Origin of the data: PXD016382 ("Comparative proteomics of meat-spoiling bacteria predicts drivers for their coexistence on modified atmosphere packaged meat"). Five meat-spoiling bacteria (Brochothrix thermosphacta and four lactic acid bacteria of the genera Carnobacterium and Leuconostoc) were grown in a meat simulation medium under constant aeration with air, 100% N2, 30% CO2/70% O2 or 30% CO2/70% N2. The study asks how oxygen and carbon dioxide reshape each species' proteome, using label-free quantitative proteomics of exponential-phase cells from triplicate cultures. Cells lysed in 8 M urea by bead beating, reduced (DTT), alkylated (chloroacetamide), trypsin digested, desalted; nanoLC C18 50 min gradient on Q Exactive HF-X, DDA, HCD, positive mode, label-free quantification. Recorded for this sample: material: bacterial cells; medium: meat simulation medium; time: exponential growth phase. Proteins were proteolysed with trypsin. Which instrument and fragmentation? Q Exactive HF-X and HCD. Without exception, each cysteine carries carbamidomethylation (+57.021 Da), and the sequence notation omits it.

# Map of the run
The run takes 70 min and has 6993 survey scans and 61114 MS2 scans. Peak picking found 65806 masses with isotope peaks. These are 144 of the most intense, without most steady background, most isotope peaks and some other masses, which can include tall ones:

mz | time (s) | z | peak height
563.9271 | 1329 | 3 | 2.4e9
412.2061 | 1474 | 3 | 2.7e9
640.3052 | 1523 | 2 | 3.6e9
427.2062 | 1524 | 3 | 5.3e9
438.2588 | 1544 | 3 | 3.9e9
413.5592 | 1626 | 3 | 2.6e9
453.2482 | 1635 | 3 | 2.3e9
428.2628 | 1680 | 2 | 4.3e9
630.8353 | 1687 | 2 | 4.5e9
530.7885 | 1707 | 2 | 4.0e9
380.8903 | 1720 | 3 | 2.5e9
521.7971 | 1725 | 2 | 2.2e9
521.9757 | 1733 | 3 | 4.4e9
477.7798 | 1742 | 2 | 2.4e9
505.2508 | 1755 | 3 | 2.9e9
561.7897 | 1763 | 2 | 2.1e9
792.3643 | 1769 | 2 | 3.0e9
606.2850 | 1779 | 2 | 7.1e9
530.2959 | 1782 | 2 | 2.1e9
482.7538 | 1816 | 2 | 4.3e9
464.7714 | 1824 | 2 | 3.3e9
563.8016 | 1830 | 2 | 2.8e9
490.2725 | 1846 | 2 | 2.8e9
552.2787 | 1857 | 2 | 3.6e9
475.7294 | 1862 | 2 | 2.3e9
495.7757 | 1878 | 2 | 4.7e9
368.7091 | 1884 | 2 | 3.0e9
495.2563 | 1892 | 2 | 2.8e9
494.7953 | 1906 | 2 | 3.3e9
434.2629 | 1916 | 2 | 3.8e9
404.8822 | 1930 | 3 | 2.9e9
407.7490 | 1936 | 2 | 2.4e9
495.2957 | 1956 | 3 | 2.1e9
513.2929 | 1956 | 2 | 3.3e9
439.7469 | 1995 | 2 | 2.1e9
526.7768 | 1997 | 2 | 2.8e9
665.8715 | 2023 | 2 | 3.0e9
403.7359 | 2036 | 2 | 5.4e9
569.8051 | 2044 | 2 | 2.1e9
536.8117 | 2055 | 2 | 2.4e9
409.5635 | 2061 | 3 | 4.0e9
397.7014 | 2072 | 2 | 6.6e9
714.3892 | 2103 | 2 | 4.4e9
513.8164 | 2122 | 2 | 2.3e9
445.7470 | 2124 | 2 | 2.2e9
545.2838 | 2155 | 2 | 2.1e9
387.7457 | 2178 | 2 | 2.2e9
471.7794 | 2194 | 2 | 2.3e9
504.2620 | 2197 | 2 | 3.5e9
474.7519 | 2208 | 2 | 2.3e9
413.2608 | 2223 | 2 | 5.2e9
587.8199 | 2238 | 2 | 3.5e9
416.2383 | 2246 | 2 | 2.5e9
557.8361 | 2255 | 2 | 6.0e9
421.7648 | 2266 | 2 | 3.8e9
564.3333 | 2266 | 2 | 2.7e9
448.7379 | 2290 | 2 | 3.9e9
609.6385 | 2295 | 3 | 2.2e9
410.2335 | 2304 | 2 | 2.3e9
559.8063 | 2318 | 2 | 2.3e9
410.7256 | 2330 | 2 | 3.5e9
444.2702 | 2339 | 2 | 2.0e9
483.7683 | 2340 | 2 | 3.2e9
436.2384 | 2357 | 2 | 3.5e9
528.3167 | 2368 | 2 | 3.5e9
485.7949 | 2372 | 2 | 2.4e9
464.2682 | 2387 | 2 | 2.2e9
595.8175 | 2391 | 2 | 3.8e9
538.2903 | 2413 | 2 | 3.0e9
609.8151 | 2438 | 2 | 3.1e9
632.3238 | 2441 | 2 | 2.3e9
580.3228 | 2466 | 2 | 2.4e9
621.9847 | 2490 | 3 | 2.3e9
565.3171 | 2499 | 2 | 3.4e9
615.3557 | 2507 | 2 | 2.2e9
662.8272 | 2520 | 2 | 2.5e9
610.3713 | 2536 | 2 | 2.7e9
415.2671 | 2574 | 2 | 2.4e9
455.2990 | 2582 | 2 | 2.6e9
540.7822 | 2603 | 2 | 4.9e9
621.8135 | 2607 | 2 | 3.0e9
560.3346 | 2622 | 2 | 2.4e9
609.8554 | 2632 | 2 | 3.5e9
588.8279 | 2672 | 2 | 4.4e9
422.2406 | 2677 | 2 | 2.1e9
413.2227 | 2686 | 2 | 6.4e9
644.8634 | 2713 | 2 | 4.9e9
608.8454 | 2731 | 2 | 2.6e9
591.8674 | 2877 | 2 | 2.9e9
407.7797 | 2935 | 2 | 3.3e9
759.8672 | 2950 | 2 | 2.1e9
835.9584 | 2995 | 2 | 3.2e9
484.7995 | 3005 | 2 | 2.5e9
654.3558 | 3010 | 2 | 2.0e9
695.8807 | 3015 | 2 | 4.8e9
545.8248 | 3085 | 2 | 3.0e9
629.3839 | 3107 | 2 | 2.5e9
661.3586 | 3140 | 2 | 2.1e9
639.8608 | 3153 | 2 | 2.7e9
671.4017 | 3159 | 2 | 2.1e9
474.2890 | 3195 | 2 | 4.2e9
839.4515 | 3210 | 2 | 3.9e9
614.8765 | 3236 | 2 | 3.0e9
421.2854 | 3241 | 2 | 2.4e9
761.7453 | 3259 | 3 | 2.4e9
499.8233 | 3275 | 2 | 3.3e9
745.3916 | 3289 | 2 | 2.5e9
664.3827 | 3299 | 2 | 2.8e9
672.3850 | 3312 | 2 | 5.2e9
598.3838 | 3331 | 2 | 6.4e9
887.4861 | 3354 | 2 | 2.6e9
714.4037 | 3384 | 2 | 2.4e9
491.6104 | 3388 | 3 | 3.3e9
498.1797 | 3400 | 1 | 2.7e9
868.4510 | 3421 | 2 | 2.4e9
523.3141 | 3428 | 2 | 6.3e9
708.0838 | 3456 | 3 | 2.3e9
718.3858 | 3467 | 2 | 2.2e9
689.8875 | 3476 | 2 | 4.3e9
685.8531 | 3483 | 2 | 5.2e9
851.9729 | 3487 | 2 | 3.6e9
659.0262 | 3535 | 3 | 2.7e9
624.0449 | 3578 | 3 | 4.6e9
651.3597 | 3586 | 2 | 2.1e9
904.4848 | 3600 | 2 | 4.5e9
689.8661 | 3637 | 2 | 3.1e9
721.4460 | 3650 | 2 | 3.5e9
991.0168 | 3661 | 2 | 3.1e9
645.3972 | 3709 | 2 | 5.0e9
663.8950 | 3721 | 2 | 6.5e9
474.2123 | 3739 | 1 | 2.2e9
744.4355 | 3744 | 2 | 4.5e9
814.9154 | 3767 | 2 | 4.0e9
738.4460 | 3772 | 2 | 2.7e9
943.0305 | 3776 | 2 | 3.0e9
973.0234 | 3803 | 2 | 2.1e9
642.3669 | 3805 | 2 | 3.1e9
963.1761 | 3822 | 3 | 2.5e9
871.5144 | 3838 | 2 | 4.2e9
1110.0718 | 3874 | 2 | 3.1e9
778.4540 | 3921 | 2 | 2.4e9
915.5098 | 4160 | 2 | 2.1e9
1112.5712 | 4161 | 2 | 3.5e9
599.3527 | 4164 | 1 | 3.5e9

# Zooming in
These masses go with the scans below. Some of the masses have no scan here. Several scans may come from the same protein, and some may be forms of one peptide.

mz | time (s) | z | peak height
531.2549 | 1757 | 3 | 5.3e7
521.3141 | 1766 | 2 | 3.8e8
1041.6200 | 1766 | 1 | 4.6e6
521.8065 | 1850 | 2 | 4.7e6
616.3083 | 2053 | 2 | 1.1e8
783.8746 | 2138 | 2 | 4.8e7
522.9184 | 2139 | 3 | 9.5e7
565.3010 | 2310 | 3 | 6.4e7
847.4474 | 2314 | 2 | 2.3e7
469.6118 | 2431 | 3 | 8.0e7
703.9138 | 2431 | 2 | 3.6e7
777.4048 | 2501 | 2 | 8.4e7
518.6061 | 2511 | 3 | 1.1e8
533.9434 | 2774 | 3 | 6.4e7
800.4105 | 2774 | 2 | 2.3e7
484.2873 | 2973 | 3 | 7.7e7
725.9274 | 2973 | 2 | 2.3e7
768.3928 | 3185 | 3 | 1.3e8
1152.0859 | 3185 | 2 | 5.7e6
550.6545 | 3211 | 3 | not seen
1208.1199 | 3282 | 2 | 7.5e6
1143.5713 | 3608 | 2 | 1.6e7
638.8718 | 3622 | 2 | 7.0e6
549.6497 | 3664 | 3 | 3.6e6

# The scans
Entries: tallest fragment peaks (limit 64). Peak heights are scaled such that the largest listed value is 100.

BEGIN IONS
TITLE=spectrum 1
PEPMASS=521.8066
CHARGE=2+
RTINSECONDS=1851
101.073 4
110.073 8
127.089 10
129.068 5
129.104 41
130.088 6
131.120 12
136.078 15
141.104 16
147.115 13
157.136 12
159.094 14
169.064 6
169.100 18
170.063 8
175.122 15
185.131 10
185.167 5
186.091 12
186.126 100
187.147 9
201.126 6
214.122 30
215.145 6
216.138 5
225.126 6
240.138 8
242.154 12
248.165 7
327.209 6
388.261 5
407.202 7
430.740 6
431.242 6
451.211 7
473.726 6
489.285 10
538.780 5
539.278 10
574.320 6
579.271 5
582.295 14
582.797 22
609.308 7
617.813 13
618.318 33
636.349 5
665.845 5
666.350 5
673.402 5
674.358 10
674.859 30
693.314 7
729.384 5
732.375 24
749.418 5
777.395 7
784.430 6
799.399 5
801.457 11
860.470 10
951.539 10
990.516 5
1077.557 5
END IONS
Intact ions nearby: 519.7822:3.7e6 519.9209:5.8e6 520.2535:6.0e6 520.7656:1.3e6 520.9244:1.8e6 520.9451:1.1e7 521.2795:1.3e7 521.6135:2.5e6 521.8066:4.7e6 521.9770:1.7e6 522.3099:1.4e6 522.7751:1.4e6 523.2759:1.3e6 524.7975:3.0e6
Labelled peaks: y1 (147.115); y4 (388.261); y7 (673.402); y8 (801.457); b2 (242.154); y1-H2O (129.104); y1-NH3 (130.088); y8-NH3 (784.430); b2-NH3 (225.126); imm(Q) (101.073)
Candidates: {"LQQVAN[+0.9840]AAVK": "85%", "none of these": "15%"}

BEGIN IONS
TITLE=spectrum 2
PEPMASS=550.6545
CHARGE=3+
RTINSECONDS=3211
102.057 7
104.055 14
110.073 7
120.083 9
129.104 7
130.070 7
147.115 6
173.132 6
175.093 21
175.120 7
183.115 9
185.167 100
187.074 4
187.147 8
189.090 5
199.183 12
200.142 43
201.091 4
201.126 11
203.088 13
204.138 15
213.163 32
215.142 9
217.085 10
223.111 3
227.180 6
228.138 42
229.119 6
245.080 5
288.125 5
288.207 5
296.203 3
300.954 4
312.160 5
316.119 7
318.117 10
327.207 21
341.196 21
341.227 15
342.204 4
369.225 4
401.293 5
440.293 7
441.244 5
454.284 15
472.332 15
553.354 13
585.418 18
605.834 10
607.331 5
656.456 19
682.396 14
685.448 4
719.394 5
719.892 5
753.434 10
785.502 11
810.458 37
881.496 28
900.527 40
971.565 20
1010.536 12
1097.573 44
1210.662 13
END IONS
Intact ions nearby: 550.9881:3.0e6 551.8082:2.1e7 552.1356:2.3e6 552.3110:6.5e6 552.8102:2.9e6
Labelled peaks: y1 (147.115); y2 (204.138); y3 (341.196); y4 (454.284); y5 (553.354); y6 (682.396); y7 (753.434); y8 (810.458); y9 (881.496); y10 (1010.536); y11 (1097.573); y12 (1210.662); y12++ (605.834); y14++ (719.394); b2 (213.163); b3 (327.207); b4 (440.293); y1-H2O (129.104); a2 (185.167); internal-LS-CO (173.132); internal-LS-H2O (183.115); internal-SE-CO (189.090); internal-LL-CO (199.183); internal-IN-CO (200.142); internal-EA (201.091); internal-LS (201.126); internal-SE (217.085); internal-LL (227.180); internal-IN (228.138); internal-EV (229.119); internal-SEA (288.125); internal-EVI (342.204); imm(E) (102.057); imm(H) (110.073); y14++ isotope (719.892)
Candidates: {"VINLLSEAGAEVIHGK": "99%"}

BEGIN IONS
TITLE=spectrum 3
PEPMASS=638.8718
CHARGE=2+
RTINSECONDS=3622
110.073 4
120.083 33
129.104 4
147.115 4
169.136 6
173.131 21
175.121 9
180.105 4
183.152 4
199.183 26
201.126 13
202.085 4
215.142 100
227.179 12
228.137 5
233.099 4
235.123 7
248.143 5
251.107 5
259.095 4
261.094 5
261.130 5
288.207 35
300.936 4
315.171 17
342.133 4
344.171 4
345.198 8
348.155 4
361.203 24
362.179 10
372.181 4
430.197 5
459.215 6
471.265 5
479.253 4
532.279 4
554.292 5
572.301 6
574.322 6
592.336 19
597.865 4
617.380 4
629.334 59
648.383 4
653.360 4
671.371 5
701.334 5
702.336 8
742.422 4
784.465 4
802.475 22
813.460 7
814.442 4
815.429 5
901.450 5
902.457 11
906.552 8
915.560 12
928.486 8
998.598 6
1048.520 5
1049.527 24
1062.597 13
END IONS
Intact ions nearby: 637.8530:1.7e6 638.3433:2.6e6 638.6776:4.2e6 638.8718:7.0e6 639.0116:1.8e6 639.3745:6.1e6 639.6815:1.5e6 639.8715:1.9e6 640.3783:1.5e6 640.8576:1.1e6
Labelled peaks: y2 (215.142); y3 (362.179); b2 (235.123); b4 (479.253); b5 (592.336); b6++ (345.198); b7 (802.475); b8 (915.560); b9 (1062.597); y3-H2O (344.171); b3-H2O (348.155); b5-H2O (574.322); b7-H2O (784.465); b9-CH4SO (998.598); imm(H) (110.073)
Candidates: {"HPMILPIIM[+15.9949]PV": "99%"}

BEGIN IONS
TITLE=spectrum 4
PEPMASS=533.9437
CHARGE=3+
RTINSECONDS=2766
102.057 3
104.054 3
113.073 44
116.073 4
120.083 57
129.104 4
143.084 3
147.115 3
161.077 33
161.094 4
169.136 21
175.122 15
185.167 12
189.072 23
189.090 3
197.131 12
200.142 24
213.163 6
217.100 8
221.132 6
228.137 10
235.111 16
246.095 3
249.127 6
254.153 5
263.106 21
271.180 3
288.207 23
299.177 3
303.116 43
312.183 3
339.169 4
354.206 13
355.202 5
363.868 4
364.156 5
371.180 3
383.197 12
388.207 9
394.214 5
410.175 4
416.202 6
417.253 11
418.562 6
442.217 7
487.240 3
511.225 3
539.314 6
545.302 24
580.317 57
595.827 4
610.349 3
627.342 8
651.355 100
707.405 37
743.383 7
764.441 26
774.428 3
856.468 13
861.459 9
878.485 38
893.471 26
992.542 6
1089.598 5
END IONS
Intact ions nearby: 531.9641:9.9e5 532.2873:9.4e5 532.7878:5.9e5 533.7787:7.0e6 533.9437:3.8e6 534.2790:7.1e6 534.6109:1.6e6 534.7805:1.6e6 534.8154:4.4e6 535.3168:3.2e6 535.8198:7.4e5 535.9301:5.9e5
Labelled peaks: y1 (175.122); y2 (312.183); y4 (539.314); y5 (610.349); y6 (707.405); y6++ (354.206); y8 (893.471); y9 (992.542); y10 (1089.598); y10++ (545.302); y11++ (595.827); b2 (263.106); b3 (410.175); b4 (511.225); a2 (235.111); internal-PVG (254.153); internal-ANL (299.177); internal-TPVG (355.202); internal-DFT (364.156); internal-PVGE (383.197); imm(E) (102.057); imm(F) (120.083)
Candidates: {"FDFTPVGEPANLHR": "99%"}
Likely interfering peptide: GMNLAYELR/2 at m/z 533.78, with b2 (189.072); y2 (288.207); b3 (303.116); b4 (416.202); y3 (417.253); b5 (487.240); y4 (580.317); y5 (651.355); y6 (764.441); y7 (878.485)

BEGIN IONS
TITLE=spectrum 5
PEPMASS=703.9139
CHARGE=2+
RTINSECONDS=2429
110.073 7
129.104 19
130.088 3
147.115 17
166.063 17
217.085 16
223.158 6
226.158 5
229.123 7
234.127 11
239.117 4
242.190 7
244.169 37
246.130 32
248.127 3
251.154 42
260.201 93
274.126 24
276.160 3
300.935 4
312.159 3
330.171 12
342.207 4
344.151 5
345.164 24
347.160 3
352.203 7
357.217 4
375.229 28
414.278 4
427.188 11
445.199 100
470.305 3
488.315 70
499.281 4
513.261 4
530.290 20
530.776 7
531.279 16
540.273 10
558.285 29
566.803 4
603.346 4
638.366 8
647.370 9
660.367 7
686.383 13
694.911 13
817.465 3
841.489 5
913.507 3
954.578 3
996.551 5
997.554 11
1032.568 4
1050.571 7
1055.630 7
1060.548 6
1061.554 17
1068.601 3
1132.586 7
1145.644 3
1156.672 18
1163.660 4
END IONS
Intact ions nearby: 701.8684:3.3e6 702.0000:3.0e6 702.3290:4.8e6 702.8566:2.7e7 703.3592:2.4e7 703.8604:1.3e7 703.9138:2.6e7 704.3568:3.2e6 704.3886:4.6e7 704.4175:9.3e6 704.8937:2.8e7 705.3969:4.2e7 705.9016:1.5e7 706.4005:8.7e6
Labelled peaks: y1 (147.115); y2 (244.169); y4 (414.278); y8 (841.489); y9 (954.578); y10 (1055.630); y11 (1156.672); y12++ (647.370); b2 (251.154); b3 (352.203); b10 (1050.571); b11 (1163.660); y1-H2O (129.104); y1-NH3 (130.088); y2-H2O (226.158); y12-H2O++ (638.366); b10-H2O (1032.568); b11-H2O (1145.644); a2 (223.158); p-H2O++ (694.911); imm(H) (110.073)
Candidates: {"IHTTLAEQVGIPK": "99%"}

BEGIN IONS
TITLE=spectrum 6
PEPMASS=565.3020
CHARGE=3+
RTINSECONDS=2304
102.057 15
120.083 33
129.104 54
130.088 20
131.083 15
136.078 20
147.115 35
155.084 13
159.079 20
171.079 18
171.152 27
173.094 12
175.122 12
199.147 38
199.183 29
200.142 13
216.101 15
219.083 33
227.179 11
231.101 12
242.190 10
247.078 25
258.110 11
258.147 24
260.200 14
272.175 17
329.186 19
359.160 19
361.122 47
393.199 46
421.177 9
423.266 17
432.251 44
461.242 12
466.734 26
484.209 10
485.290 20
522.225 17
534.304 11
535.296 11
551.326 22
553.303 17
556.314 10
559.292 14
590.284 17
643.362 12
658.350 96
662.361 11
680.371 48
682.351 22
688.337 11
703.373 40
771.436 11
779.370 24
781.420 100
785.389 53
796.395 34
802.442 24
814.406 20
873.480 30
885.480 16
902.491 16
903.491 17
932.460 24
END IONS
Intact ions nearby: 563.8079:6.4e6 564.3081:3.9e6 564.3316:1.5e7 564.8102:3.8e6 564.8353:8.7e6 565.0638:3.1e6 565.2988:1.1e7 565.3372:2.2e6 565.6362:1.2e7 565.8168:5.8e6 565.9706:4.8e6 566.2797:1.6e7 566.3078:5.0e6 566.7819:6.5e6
Labelled peaks: y1 (147.115); y2 (260.200); y3 (423.266); y4 (551.326); y5 (680.371); y6 (781.420); b7 (814.406); y1-H2O (129.104); y1-NH3 (130.088); y2-H2O (242.190); y4-NH3 (534.304); y5-H2O (662.361); b5-H2O (553.303); b6-H2O (682.351); b7-H2O (796.395); a1 (102.057); a2 (173.094); p-H2O+++ (559.292); internal-TEQ (359.160); internal-EQY (421.177); internal-TEQY (522.225); imm(Y) (136.078)
Candidates: {"EALKEENVTEQYIK": "99%"}

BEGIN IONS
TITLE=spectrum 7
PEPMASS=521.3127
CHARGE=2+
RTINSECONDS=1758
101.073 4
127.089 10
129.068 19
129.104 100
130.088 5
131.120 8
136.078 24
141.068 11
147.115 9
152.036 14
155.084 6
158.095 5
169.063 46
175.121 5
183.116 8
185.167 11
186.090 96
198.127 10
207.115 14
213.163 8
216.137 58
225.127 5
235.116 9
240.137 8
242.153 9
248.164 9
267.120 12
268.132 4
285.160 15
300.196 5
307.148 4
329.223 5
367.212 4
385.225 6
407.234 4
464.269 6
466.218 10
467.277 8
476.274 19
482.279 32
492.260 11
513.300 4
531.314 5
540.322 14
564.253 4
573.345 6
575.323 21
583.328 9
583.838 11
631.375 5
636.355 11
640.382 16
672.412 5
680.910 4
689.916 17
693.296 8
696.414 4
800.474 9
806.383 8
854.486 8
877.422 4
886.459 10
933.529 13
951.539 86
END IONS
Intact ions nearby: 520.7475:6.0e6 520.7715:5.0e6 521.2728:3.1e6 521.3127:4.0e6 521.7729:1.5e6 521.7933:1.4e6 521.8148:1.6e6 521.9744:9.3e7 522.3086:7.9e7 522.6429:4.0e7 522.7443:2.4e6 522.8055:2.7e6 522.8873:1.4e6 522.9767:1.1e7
Relative to scan 1, this peptide measures about 0.99 Da lighter. Shared peaks include scan 1's b2 and y1. Moved by the same mass: scan 1's y7 to 672.412, y8 to 800.474.
Labelled peaks: y1 (147.115); y6 (573.345); y7 (672.412); y8 (800.474); b2 (242.153); b5 (540.322); y1-H2O (129.104); y1-NH3 (130.088); y3-NH3 (300.196); b2-NH3 (225.127); b6-H2O (636.355); imm(Q) (101.073)
Candidates: {"LQQVANAAVK": "90%"}
Likely interfering peptide: GQVLSKPGTITPHTK/3 at m/z 521.97, with b2 (186.090); y2 (248.164); b3 (285.160); y3 (385.225); y4 (482.279); y5 (583.328); y6 (696.414); y8 (854.486); y9 (951.539)

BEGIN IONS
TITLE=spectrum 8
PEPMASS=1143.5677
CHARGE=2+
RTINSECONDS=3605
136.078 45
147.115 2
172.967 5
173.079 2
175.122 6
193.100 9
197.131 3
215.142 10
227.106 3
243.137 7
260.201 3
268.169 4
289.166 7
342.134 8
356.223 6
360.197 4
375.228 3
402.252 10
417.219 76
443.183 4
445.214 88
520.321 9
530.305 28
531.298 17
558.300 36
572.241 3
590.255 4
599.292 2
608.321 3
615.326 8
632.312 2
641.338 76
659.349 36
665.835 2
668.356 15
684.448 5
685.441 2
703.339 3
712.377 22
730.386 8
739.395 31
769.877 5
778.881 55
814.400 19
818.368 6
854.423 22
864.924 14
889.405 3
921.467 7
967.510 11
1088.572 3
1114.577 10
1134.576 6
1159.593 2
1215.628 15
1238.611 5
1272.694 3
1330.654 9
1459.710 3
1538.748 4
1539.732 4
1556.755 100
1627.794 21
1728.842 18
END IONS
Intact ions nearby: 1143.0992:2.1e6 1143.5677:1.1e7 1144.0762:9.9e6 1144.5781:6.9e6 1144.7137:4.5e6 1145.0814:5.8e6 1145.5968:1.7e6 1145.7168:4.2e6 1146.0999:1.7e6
Labelled peaks: y1 (175.122); y2 (289.166); y3 (402.252); y4 (531.298); y5 (668.356); y6 (739.395); y7 (854.423); y8 (967.510); y9 (1114.577); y10 (1215.628); y10++ (608.321); y11 (1330.654); y11++ (665.835); y12 (1459.710); y13 (1556.755); y13++ (778.881); y14 (1627.794); y14++ (814.400); y15 (1728.842); y15++ (864.924); y16++ (921.467); b4 (445.214); b5 (558.300); b6 (659.349); b7 (730.386); y13-H2O (1538.748); y13-NH3 (1539.732); y13-H2O++ (769.877); b6-H2O (641.338); b7-H2O (712.377); a2 (197.131); a4 (417.219); a5 (530.305); p-H2O++ (1134.576); internal-IT (215.142); internal-PE (227.106); internal-EL (243.137); internal-PED (342.134); internal-PEDT (443.183); internal-PEDTF (590.255); internal-PEDTFI (703.339); imm(Y) (136.078)
Candidates: {"[-17.0265]-QLGYITAPEDTFIDAHELNR": "99%"}

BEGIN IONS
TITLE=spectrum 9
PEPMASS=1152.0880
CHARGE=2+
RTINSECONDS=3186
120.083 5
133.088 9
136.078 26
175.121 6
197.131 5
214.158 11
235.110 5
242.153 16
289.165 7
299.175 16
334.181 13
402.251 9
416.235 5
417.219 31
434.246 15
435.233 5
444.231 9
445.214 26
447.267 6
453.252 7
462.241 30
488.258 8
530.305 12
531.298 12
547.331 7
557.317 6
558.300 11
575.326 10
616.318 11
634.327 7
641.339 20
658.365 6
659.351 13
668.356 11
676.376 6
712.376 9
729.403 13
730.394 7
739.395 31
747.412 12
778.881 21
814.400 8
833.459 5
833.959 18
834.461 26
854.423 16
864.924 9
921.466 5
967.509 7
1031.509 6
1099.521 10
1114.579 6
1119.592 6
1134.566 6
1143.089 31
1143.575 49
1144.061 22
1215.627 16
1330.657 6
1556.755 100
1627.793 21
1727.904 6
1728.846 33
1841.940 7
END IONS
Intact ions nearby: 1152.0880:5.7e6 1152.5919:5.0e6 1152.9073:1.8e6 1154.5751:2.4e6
Relative to scan 8, this peptide measures about 17.04 Da heavier. Shared peaks include scan 8's y11, y13, y13++, y14, y14++, y15, y15++ and y16++. Shifted by that mass: scan 8's b5 to 575.326, b6 to 676.376, b7 to 747.412.
Labelled peaks: y1 (175.121); y2 (289.165); y3 (402.251); y4 (531.298); y5 (668.356); y6 (739.395); y7 (854.423); y8 (967.509); y9 (1114.579); y10 (1215.627); y11 (1330.657); y13 (1556.755); y13++ (778.881); y14 (1627.793); y14++ (814.400); y15 (1728.846); y15++ (864.924); y16 (1841.940); y16++ (921.466); y18++ (1031.509); b2 (242.153); b3 (299.175); b4 (462.241); b5 (575.326); b6 (676.376); b7 (747.412); b4-H2O (444.231); b4-NH3 (445.214); b5-H2O (557.317); b5-NH3 (558.300); b6-H2O (658.365); b6-NH3 (659.351); b7-H2O (729.403); a2 (214.158); a4 (434.246); a5 (547.331); p-H2O++ (1143.089); p-NH3++ (1143.575); internal-LGY (334.181); internal-GYIT (435.233); internal-LGYI (447.267); imm(F) (120.083); imm(Y) (136.078)
Candidates: {"QLGYITAPEDTFIDAHELNR": "99%"}

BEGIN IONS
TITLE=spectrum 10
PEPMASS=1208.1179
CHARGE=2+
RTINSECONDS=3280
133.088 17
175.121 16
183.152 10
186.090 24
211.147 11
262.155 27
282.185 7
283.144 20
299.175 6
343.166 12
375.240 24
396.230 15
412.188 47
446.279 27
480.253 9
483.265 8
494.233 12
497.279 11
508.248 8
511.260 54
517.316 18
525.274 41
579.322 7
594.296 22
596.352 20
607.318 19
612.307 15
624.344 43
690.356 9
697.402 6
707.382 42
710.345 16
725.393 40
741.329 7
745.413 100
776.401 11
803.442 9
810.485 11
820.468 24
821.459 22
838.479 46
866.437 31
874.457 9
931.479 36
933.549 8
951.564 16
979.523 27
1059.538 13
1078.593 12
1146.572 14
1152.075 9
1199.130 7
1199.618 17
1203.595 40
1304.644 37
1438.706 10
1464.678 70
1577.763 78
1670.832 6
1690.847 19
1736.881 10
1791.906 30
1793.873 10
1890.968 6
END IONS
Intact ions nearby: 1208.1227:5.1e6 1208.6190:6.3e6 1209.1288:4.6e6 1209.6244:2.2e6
Labelled peaks: y1 (175.121); y2 (262.155); y3 (375.240); y4 (446.279); y5 (517.316); y7 (745.413); y8 (874.457); y9 (931.479); y10 (1059.538); y11 (1146.572); y12 (1203.595); y13 (1304.644); y14 (1464.678); y15 (1577.763); y16 (1690.847); y17 (1791.906); y18 (1890.968); b2 (211.147); b3 (282.185); b4 (396.230); b5 (525.274); b6 (624.344); b7 (725.393); b8 (838.479); b9 (951.564); b16 (1670.832); b5-NH3 (508.248); b6-NH3 (607.318); b7-H2O (707.382); b8-H2O (820.468); b8-NH3 (821.459); b9-H2O (933.549); a2 (183.152); a5 (497.279); a6 (596.352); a7 (697.402); a8 (810.485); p-NH3++ (1199.618); internal-AN (186.090); internal-PAN (283.144); internal-NEV (343.166); internal-PANE (412.188); internal-PANEV (511.260); internal-PANEVT (612.307)
Candidates: {"LPANEVTILCTGSQGEPMAALSR": "99%"}

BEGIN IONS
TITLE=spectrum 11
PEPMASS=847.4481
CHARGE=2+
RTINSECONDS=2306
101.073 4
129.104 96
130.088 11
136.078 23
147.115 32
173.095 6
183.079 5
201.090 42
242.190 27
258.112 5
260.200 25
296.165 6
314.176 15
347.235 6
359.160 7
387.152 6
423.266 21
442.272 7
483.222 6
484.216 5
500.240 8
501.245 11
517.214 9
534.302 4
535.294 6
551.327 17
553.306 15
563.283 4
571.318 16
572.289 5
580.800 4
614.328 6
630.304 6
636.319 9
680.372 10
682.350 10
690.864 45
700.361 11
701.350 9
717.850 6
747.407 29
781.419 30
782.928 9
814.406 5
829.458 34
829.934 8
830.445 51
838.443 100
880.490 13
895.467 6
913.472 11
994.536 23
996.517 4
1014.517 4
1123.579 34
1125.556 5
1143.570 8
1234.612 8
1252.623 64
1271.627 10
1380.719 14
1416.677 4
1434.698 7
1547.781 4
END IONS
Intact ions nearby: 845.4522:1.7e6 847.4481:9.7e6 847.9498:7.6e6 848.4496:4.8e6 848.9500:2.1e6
Same neutral mass as scan 6, at another charge and at about the same time. Shared peaks include that scan's b7, y1, y2, y3, y4, y5 and y6.
Labelled peaks: y1 (147.115); y2 (260.200); y3 (423.266); y4 (551.327); y5 (680.372); y6 (781.419); y7 (880.490); y8 (994.536); y9 (1123.579); y10 (1252.623); y11 (1380.719); y11++ (690.864); y12++ (747.407); y13++ (782.928); b2 (201.090); b3 (314.176); b4 (442.272); b5 (571.318); b6 (700.361); b7 (814.406); b8 (913.472); b9 (1014.517); b10 (1143.570); b10++ (572.289); b11 (1271.627); b11++ (636.319); b12 (1434.698); b12++ (717.850); b13 (1547.781); y1-H2O (129.104); y1-NH3 (130.088); y2-H2O (242.190); y4-NH3 (534.302); y10-H2O (1234.612); b2-H2O (183.079); b3-H2O (296.165); b5-H2O (553.306); b6-H2O (682.350); b8-H2O (895.467); b9-H2O (996.517); b10-H2O (1125.556); b10-H2O++ (563.283); b12-H2O (1416.677); a2 (173.095); p-H2O++ (838.443); internal-EQ (258.112); internal-TEQ (359.160); imm(Q) (101.073); imm(Y) (136.078)
Candidates: {"EALKEENVTEQYIK": "99%"}

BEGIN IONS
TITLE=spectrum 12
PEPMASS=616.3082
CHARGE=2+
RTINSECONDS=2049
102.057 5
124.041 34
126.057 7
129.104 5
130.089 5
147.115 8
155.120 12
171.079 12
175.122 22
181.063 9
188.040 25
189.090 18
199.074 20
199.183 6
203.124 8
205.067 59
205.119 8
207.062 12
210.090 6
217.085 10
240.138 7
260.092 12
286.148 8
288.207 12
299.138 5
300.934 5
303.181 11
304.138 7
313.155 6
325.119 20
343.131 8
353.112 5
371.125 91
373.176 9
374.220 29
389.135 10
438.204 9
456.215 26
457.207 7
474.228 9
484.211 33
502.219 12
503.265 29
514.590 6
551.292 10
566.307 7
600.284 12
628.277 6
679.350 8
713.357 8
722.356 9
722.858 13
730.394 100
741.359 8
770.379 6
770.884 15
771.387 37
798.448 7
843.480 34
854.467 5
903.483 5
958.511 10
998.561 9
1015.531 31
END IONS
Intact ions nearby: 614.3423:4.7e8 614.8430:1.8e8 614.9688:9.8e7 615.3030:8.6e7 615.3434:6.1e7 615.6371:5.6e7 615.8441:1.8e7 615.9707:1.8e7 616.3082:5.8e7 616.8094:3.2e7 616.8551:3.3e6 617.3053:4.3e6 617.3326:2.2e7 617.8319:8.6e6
Labelled peaks: y1 (175.122); y2 (303.181); y3 (374.220); y4 (503.265); y6 (730.394); y7 (843.480); y8 (958.511); y9 (1015.531); b2 (217.085); b4 (389.135); b5 (502.219); y5-NH3 (600.284); b2-H2O (199.074); b4-H2O (371.125); b5-H2O (484.211); a1 (102.057); a2 (189.090); a5 (474.228); internal-SGD (260.092); internal-SGDL (373.176)
Candidates: {"ESGDLINEAQR": "99%"}

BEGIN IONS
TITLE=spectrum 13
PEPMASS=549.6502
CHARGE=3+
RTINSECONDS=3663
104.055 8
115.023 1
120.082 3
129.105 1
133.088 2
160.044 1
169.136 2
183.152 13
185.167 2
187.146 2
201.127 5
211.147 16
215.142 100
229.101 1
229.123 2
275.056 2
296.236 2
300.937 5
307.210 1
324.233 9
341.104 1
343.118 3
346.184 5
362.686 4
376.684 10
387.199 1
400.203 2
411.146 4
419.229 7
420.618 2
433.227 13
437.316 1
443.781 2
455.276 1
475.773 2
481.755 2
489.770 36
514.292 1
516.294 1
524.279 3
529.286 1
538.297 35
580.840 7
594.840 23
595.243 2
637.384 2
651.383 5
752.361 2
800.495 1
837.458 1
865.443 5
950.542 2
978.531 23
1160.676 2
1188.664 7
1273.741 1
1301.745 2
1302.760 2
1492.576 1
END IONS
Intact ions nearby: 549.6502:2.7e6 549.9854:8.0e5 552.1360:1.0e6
Labelled peaks: y2 (215.142); y3 (346.184); b3 (387.199); b6 (752.361); b6++ (376.684); b7 (865.443); b7++ (433.227); b8 (978.531); b8++ (489.770); b9++ (538.297); b10 (1188.664); b10++ (594.840); b11++ (651.383); b9-H2O++ (529.286); a8 (950.542); a10 (1160.676); internal-LP-CO (183.152); internal-LP (211.147); internal-ILP (324.233); internal-ILPI (437.316); internal-PMIL (455.276); imm(M) (104.055)
Candidates: {"TERHPMILPIIMPV": "99%"}

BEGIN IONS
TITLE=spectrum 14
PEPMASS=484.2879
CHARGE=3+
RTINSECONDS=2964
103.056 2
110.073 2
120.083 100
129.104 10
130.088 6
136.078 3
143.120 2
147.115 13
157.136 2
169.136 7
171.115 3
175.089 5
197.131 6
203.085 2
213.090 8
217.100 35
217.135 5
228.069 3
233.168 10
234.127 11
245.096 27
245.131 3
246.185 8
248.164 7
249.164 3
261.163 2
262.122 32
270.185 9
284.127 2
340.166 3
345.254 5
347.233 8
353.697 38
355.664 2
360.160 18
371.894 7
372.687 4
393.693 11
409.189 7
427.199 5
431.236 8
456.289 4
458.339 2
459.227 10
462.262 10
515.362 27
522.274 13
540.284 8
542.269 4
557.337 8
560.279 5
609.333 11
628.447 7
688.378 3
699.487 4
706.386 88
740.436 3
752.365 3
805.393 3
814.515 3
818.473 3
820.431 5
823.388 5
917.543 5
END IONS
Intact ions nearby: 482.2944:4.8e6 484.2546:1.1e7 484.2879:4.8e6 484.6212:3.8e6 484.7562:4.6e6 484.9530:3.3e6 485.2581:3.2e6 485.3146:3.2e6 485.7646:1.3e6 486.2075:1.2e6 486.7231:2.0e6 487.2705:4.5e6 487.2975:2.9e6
Labelled peaks: y1 (147.115); y2 (246.185); y3 (345.254); y4 (458.339); y5 (515.362); y6 (628.447); y7 (699.487); y8 (814.515); y9++ (456.289); b3 (340.166); b4 (427.199); b5 (540.284); b7 (752.365); y1-H2O (129.104); y1-NH3 (130.088); b4-H2O (409.189); b5-H2O (522.274); b8-H2O (805.393); imm(H) (110.073)
Candidates: {"TTHSIPDALGIVVK": "99%"}
Likely interfering peptide: FNPFDVTK/2 at m/z 484.25, with y2 (248.164); b2 (262.122); y3 (347.233); y4 (462.262); y5 (609.333); y6 (706.386); y7 (820.431)

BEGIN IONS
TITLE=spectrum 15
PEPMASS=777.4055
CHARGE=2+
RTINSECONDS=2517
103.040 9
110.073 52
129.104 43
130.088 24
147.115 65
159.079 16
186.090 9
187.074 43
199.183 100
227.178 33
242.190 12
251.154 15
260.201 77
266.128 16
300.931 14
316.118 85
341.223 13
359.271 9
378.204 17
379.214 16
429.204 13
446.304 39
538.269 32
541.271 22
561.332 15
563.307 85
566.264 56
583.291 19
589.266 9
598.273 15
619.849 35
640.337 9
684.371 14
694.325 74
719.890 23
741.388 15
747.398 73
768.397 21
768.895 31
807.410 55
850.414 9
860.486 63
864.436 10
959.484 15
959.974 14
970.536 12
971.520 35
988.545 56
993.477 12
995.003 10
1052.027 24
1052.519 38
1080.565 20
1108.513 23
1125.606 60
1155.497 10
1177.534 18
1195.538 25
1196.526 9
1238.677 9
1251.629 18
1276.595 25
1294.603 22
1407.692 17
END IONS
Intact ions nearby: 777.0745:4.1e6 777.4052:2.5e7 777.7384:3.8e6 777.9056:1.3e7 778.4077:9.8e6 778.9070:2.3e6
Labelled peaks: y1 (147.115); y2 (260.201); y3 (359.271); y4 (446.304); y5 (561.332); y7 (747.398); y8 (860.486); y9 (988.545); y10 (1125.606); y10++ (563.307); y11++ (619.849); y12++ (684.371); y13++ (719.890); b2 (187.074); b3 (316.118); b4 (429.204); b5 (566.264); b6 (694.325); b7 (807.410); b8 (864.436); b9 (993.477); b10 (1108.513); b11 (1195.538); b11++ (598.273); b12 (1294.603); b13 (1407.692); y1-H2O (129.104); y1-NH3 (130.088); y2-H2O (242.190); y9-H2O (970.536); y9-NH3 (971.520); b11-H2O (1177.534); b11-H2O++ (589.266); b12-H2O (1276.595); a2 (159.079); a5 (538.269); p-H2O++ (768.397); p-NH3++ (768.895); internal-LH (251.154); internal-HQ (266.128); internal-LHQ (379.214); imm(H) (110.073)
Candidates: {"DAELHQIGEDSVLK": "99%"}
Likely interfering peptide: IINASSQAGHVGNPELTVYSGSK/3 at m/z 777.08, with b2 (227.178); b3 (341.223); y4 (378.204); y5 (541.271); y6 (640.337); y7 (741.388); y10 (1080.565)

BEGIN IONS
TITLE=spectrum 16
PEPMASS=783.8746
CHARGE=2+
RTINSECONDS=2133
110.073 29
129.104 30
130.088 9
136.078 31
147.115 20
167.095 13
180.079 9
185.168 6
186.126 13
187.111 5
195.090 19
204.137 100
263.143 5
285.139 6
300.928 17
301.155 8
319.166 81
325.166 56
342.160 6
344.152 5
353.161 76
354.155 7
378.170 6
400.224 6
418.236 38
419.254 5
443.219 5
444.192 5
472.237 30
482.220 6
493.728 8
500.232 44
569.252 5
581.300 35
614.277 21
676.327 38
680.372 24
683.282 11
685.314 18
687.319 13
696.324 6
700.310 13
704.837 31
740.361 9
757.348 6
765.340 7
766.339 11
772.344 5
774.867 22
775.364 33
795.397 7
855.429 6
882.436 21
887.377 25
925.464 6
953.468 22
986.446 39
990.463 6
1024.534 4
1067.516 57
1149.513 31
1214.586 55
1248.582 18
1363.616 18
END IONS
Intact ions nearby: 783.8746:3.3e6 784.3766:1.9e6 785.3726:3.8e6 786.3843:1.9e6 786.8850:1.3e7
Labelled peaks: y1 (147.115); y2 (204.137); y3 (319.166); y4 (418.236); y5 (581.300); y6 (680.372); y7 (795.397); y8 (882.436); y9 (953.468); y10 (1067.516); y11 (1214.586); y12++ (676.327); y13++ (704.837); y14++ (740.361); b4 (353.161); b5 (500.232); b6 (614.277); b7 (685.314); b8 (772.344); b9 (887.377); b9++ (444.192); b10 (986.446); b10++ (493.728); b11 (1149.513); b12 (1248.582); b13 (1363.616); y1-H2O (129.104); y1-NH3 (130.088); y2-H2O (186.126); y2-NH3 (187.111); y3-H2O (301.155); y4-H2O (400.224); y13-NH3++ (696.324); b5-H2O (482.220); a4 (325.166); a5 (472.237); p-H2O++ (774.867); p-NH3++ (775.364); internal-GH-CO (167.095); internal-GH (195.090); internal-VY (263.143); internal-HF (285.139); internal-GHF (342.160); internal-DVY (378.170); imm(H) (110.073); imm(Y) (136.078)
Candidates: {"SAGHFNASDVYVDGK": "99%"}

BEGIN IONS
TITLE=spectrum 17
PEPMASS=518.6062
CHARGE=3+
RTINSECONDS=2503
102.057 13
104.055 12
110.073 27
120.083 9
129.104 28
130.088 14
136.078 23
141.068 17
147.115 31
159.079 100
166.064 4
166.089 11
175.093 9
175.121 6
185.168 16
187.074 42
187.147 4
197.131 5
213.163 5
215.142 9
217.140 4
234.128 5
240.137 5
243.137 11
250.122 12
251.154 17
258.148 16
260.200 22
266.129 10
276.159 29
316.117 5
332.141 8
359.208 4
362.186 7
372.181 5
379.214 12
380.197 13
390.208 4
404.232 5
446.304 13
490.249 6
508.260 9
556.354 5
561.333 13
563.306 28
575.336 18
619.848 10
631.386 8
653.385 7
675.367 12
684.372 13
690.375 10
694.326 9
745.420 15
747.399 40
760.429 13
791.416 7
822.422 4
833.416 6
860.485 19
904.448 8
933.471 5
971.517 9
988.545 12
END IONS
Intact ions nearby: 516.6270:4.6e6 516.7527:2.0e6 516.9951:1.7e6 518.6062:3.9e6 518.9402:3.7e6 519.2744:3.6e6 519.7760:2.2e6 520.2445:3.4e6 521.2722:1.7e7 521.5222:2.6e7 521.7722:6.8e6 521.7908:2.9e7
Same neutral mass as scan 15, in a different charge state and at about the same time. Recurring here: that scan's y4, y5, y7, y8, y9, y10++, y11++ and y12++.
Labelled peaks: y1 (147.115); y2 (260.200); y4 (446.304); y5 (561.333); y6 (690.375); y7 (747.399); y8 (860.485); y9 (988.545); y10++ (563.306); y11++ (619.848); y12++ (684.372); b2 (187.074); b3 (316.117); b6 (694.326); y1-H2O (129.104); y1-NH3 (130.088); y4-NH3++ (215.142); y9-NH3 (971.517); y12-H2O++ (675.367); a2 (159.079); internal-VL-CO (185.168); internal-VL (213.163); internal-EL (243.137); internal-LH (251.154); internal-HQ (266.129); internal-ELH-H2O (362.186); internal-LHQ (379.214); internal-ELH (380.197); internal-ELHQ (508.260); imm(E) (102.057); imm(H) (110.073)
Candidates: {"DAELHQIGEDSVLK": "99%"}

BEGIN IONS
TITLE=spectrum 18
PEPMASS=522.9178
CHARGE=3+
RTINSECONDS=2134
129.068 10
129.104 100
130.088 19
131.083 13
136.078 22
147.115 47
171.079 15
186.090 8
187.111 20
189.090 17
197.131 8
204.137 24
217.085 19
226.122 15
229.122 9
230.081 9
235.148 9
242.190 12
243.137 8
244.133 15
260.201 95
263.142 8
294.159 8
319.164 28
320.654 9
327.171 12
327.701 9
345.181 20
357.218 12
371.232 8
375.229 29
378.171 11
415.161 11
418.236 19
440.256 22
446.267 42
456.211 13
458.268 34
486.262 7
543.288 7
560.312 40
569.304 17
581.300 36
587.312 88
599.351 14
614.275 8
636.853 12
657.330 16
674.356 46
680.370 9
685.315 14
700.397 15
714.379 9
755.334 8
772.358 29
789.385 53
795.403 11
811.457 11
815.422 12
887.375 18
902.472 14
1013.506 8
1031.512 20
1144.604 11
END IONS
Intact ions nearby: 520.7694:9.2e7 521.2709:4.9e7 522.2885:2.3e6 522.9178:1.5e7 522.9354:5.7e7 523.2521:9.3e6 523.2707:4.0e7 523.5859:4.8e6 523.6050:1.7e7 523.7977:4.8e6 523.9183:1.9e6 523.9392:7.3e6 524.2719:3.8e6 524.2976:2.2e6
Same neutral mass as scan 16, at another charge and at about the same time. Shared peaks include that scan's b9, y1, y2, y3, y4, y5, y6 and y7.
Labelled peaks: y1 (147.115); y2 (204.137); y3 (319.164); y4 (418.236); y5 (581.300); y6 (680.370); y7 (795.403); b6 (614.275); b7 (685.315); b9 (887.375); y1-H2O (129.104); y1-NH3 (130.088); y2-NH3 (187.111); a2 (131.083); internal-DVY (378.171); imm(Y) (136.078)
Candidates: {"SAGHFNASDVYVDGK": "99%"}

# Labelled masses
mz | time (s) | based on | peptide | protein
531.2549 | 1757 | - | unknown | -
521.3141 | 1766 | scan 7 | LQQVANAAVK | rnj
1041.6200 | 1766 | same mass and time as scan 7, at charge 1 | LQQVANAAVK | rnj
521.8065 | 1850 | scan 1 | LQQVAN[+0.9840]AAVK | rnj
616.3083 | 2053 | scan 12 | ESGDLINEAQR | rnj
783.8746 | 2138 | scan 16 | SAGHFNASDVYVDGK | rnj
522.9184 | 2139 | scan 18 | SAGHFNASDVYVDGK | rnj
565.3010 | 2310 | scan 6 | EALKEENVTEQYIK | rnj
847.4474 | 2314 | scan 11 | EALKEENVTEQYIK | rnj
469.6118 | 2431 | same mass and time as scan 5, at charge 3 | IHTTLAEQVGIPK | rnj
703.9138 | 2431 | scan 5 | IHTTLAEQVGIPK | rnj
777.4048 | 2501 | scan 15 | DAELHQIGEDSVLK | rnj
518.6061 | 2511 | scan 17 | DAELHQIGEDSVLK | rnj
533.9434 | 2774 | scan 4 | FDFTPVGEPANLHR | rnj
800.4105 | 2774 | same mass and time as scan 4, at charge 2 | FDFTPVGEPANLHR | rnj
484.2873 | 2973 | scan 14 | TTHSIPDALGIVVK | rnj
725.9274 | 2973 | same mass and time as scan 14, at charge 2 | TTHSIPDALGIVVK | rnj
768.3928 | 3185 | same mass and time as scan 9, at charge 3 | QLGYITAPEDTFIDAHELNR | rnj
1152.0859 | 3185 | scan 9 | QLGYITAPEDTFIDAHELNR | rnj
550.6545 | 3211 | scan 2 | VINLLSEAGAEVIHGK | rnj
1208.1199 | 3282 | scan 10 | LPANEVTILCTGSQGEPMAALSR | rnj
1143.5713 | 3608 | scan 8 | [-17.0265]-QLGYITAPEDTFIDAHELNR | rnj
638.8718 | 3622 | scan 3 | HPMILPIIM[+15.9949]PV | rnj
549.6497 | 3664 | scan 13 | TERHPMILPIIMPV | rnj

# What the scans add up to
- Scans 1, 2, 3, 4, 5, 6, 7, 8, 9, 10, 11, 12, 13, 14, 15, 16, 17 and 18: 13 peptides of Ribonuclease J (rnj, A0A2R8A0Y3). These scans cover residues 117-130, 141-154, 168-181, 239-248, 269-311, 345-360, 399-411, 432-446, 497-507, 515-528 and 543-556 of its 556 residues.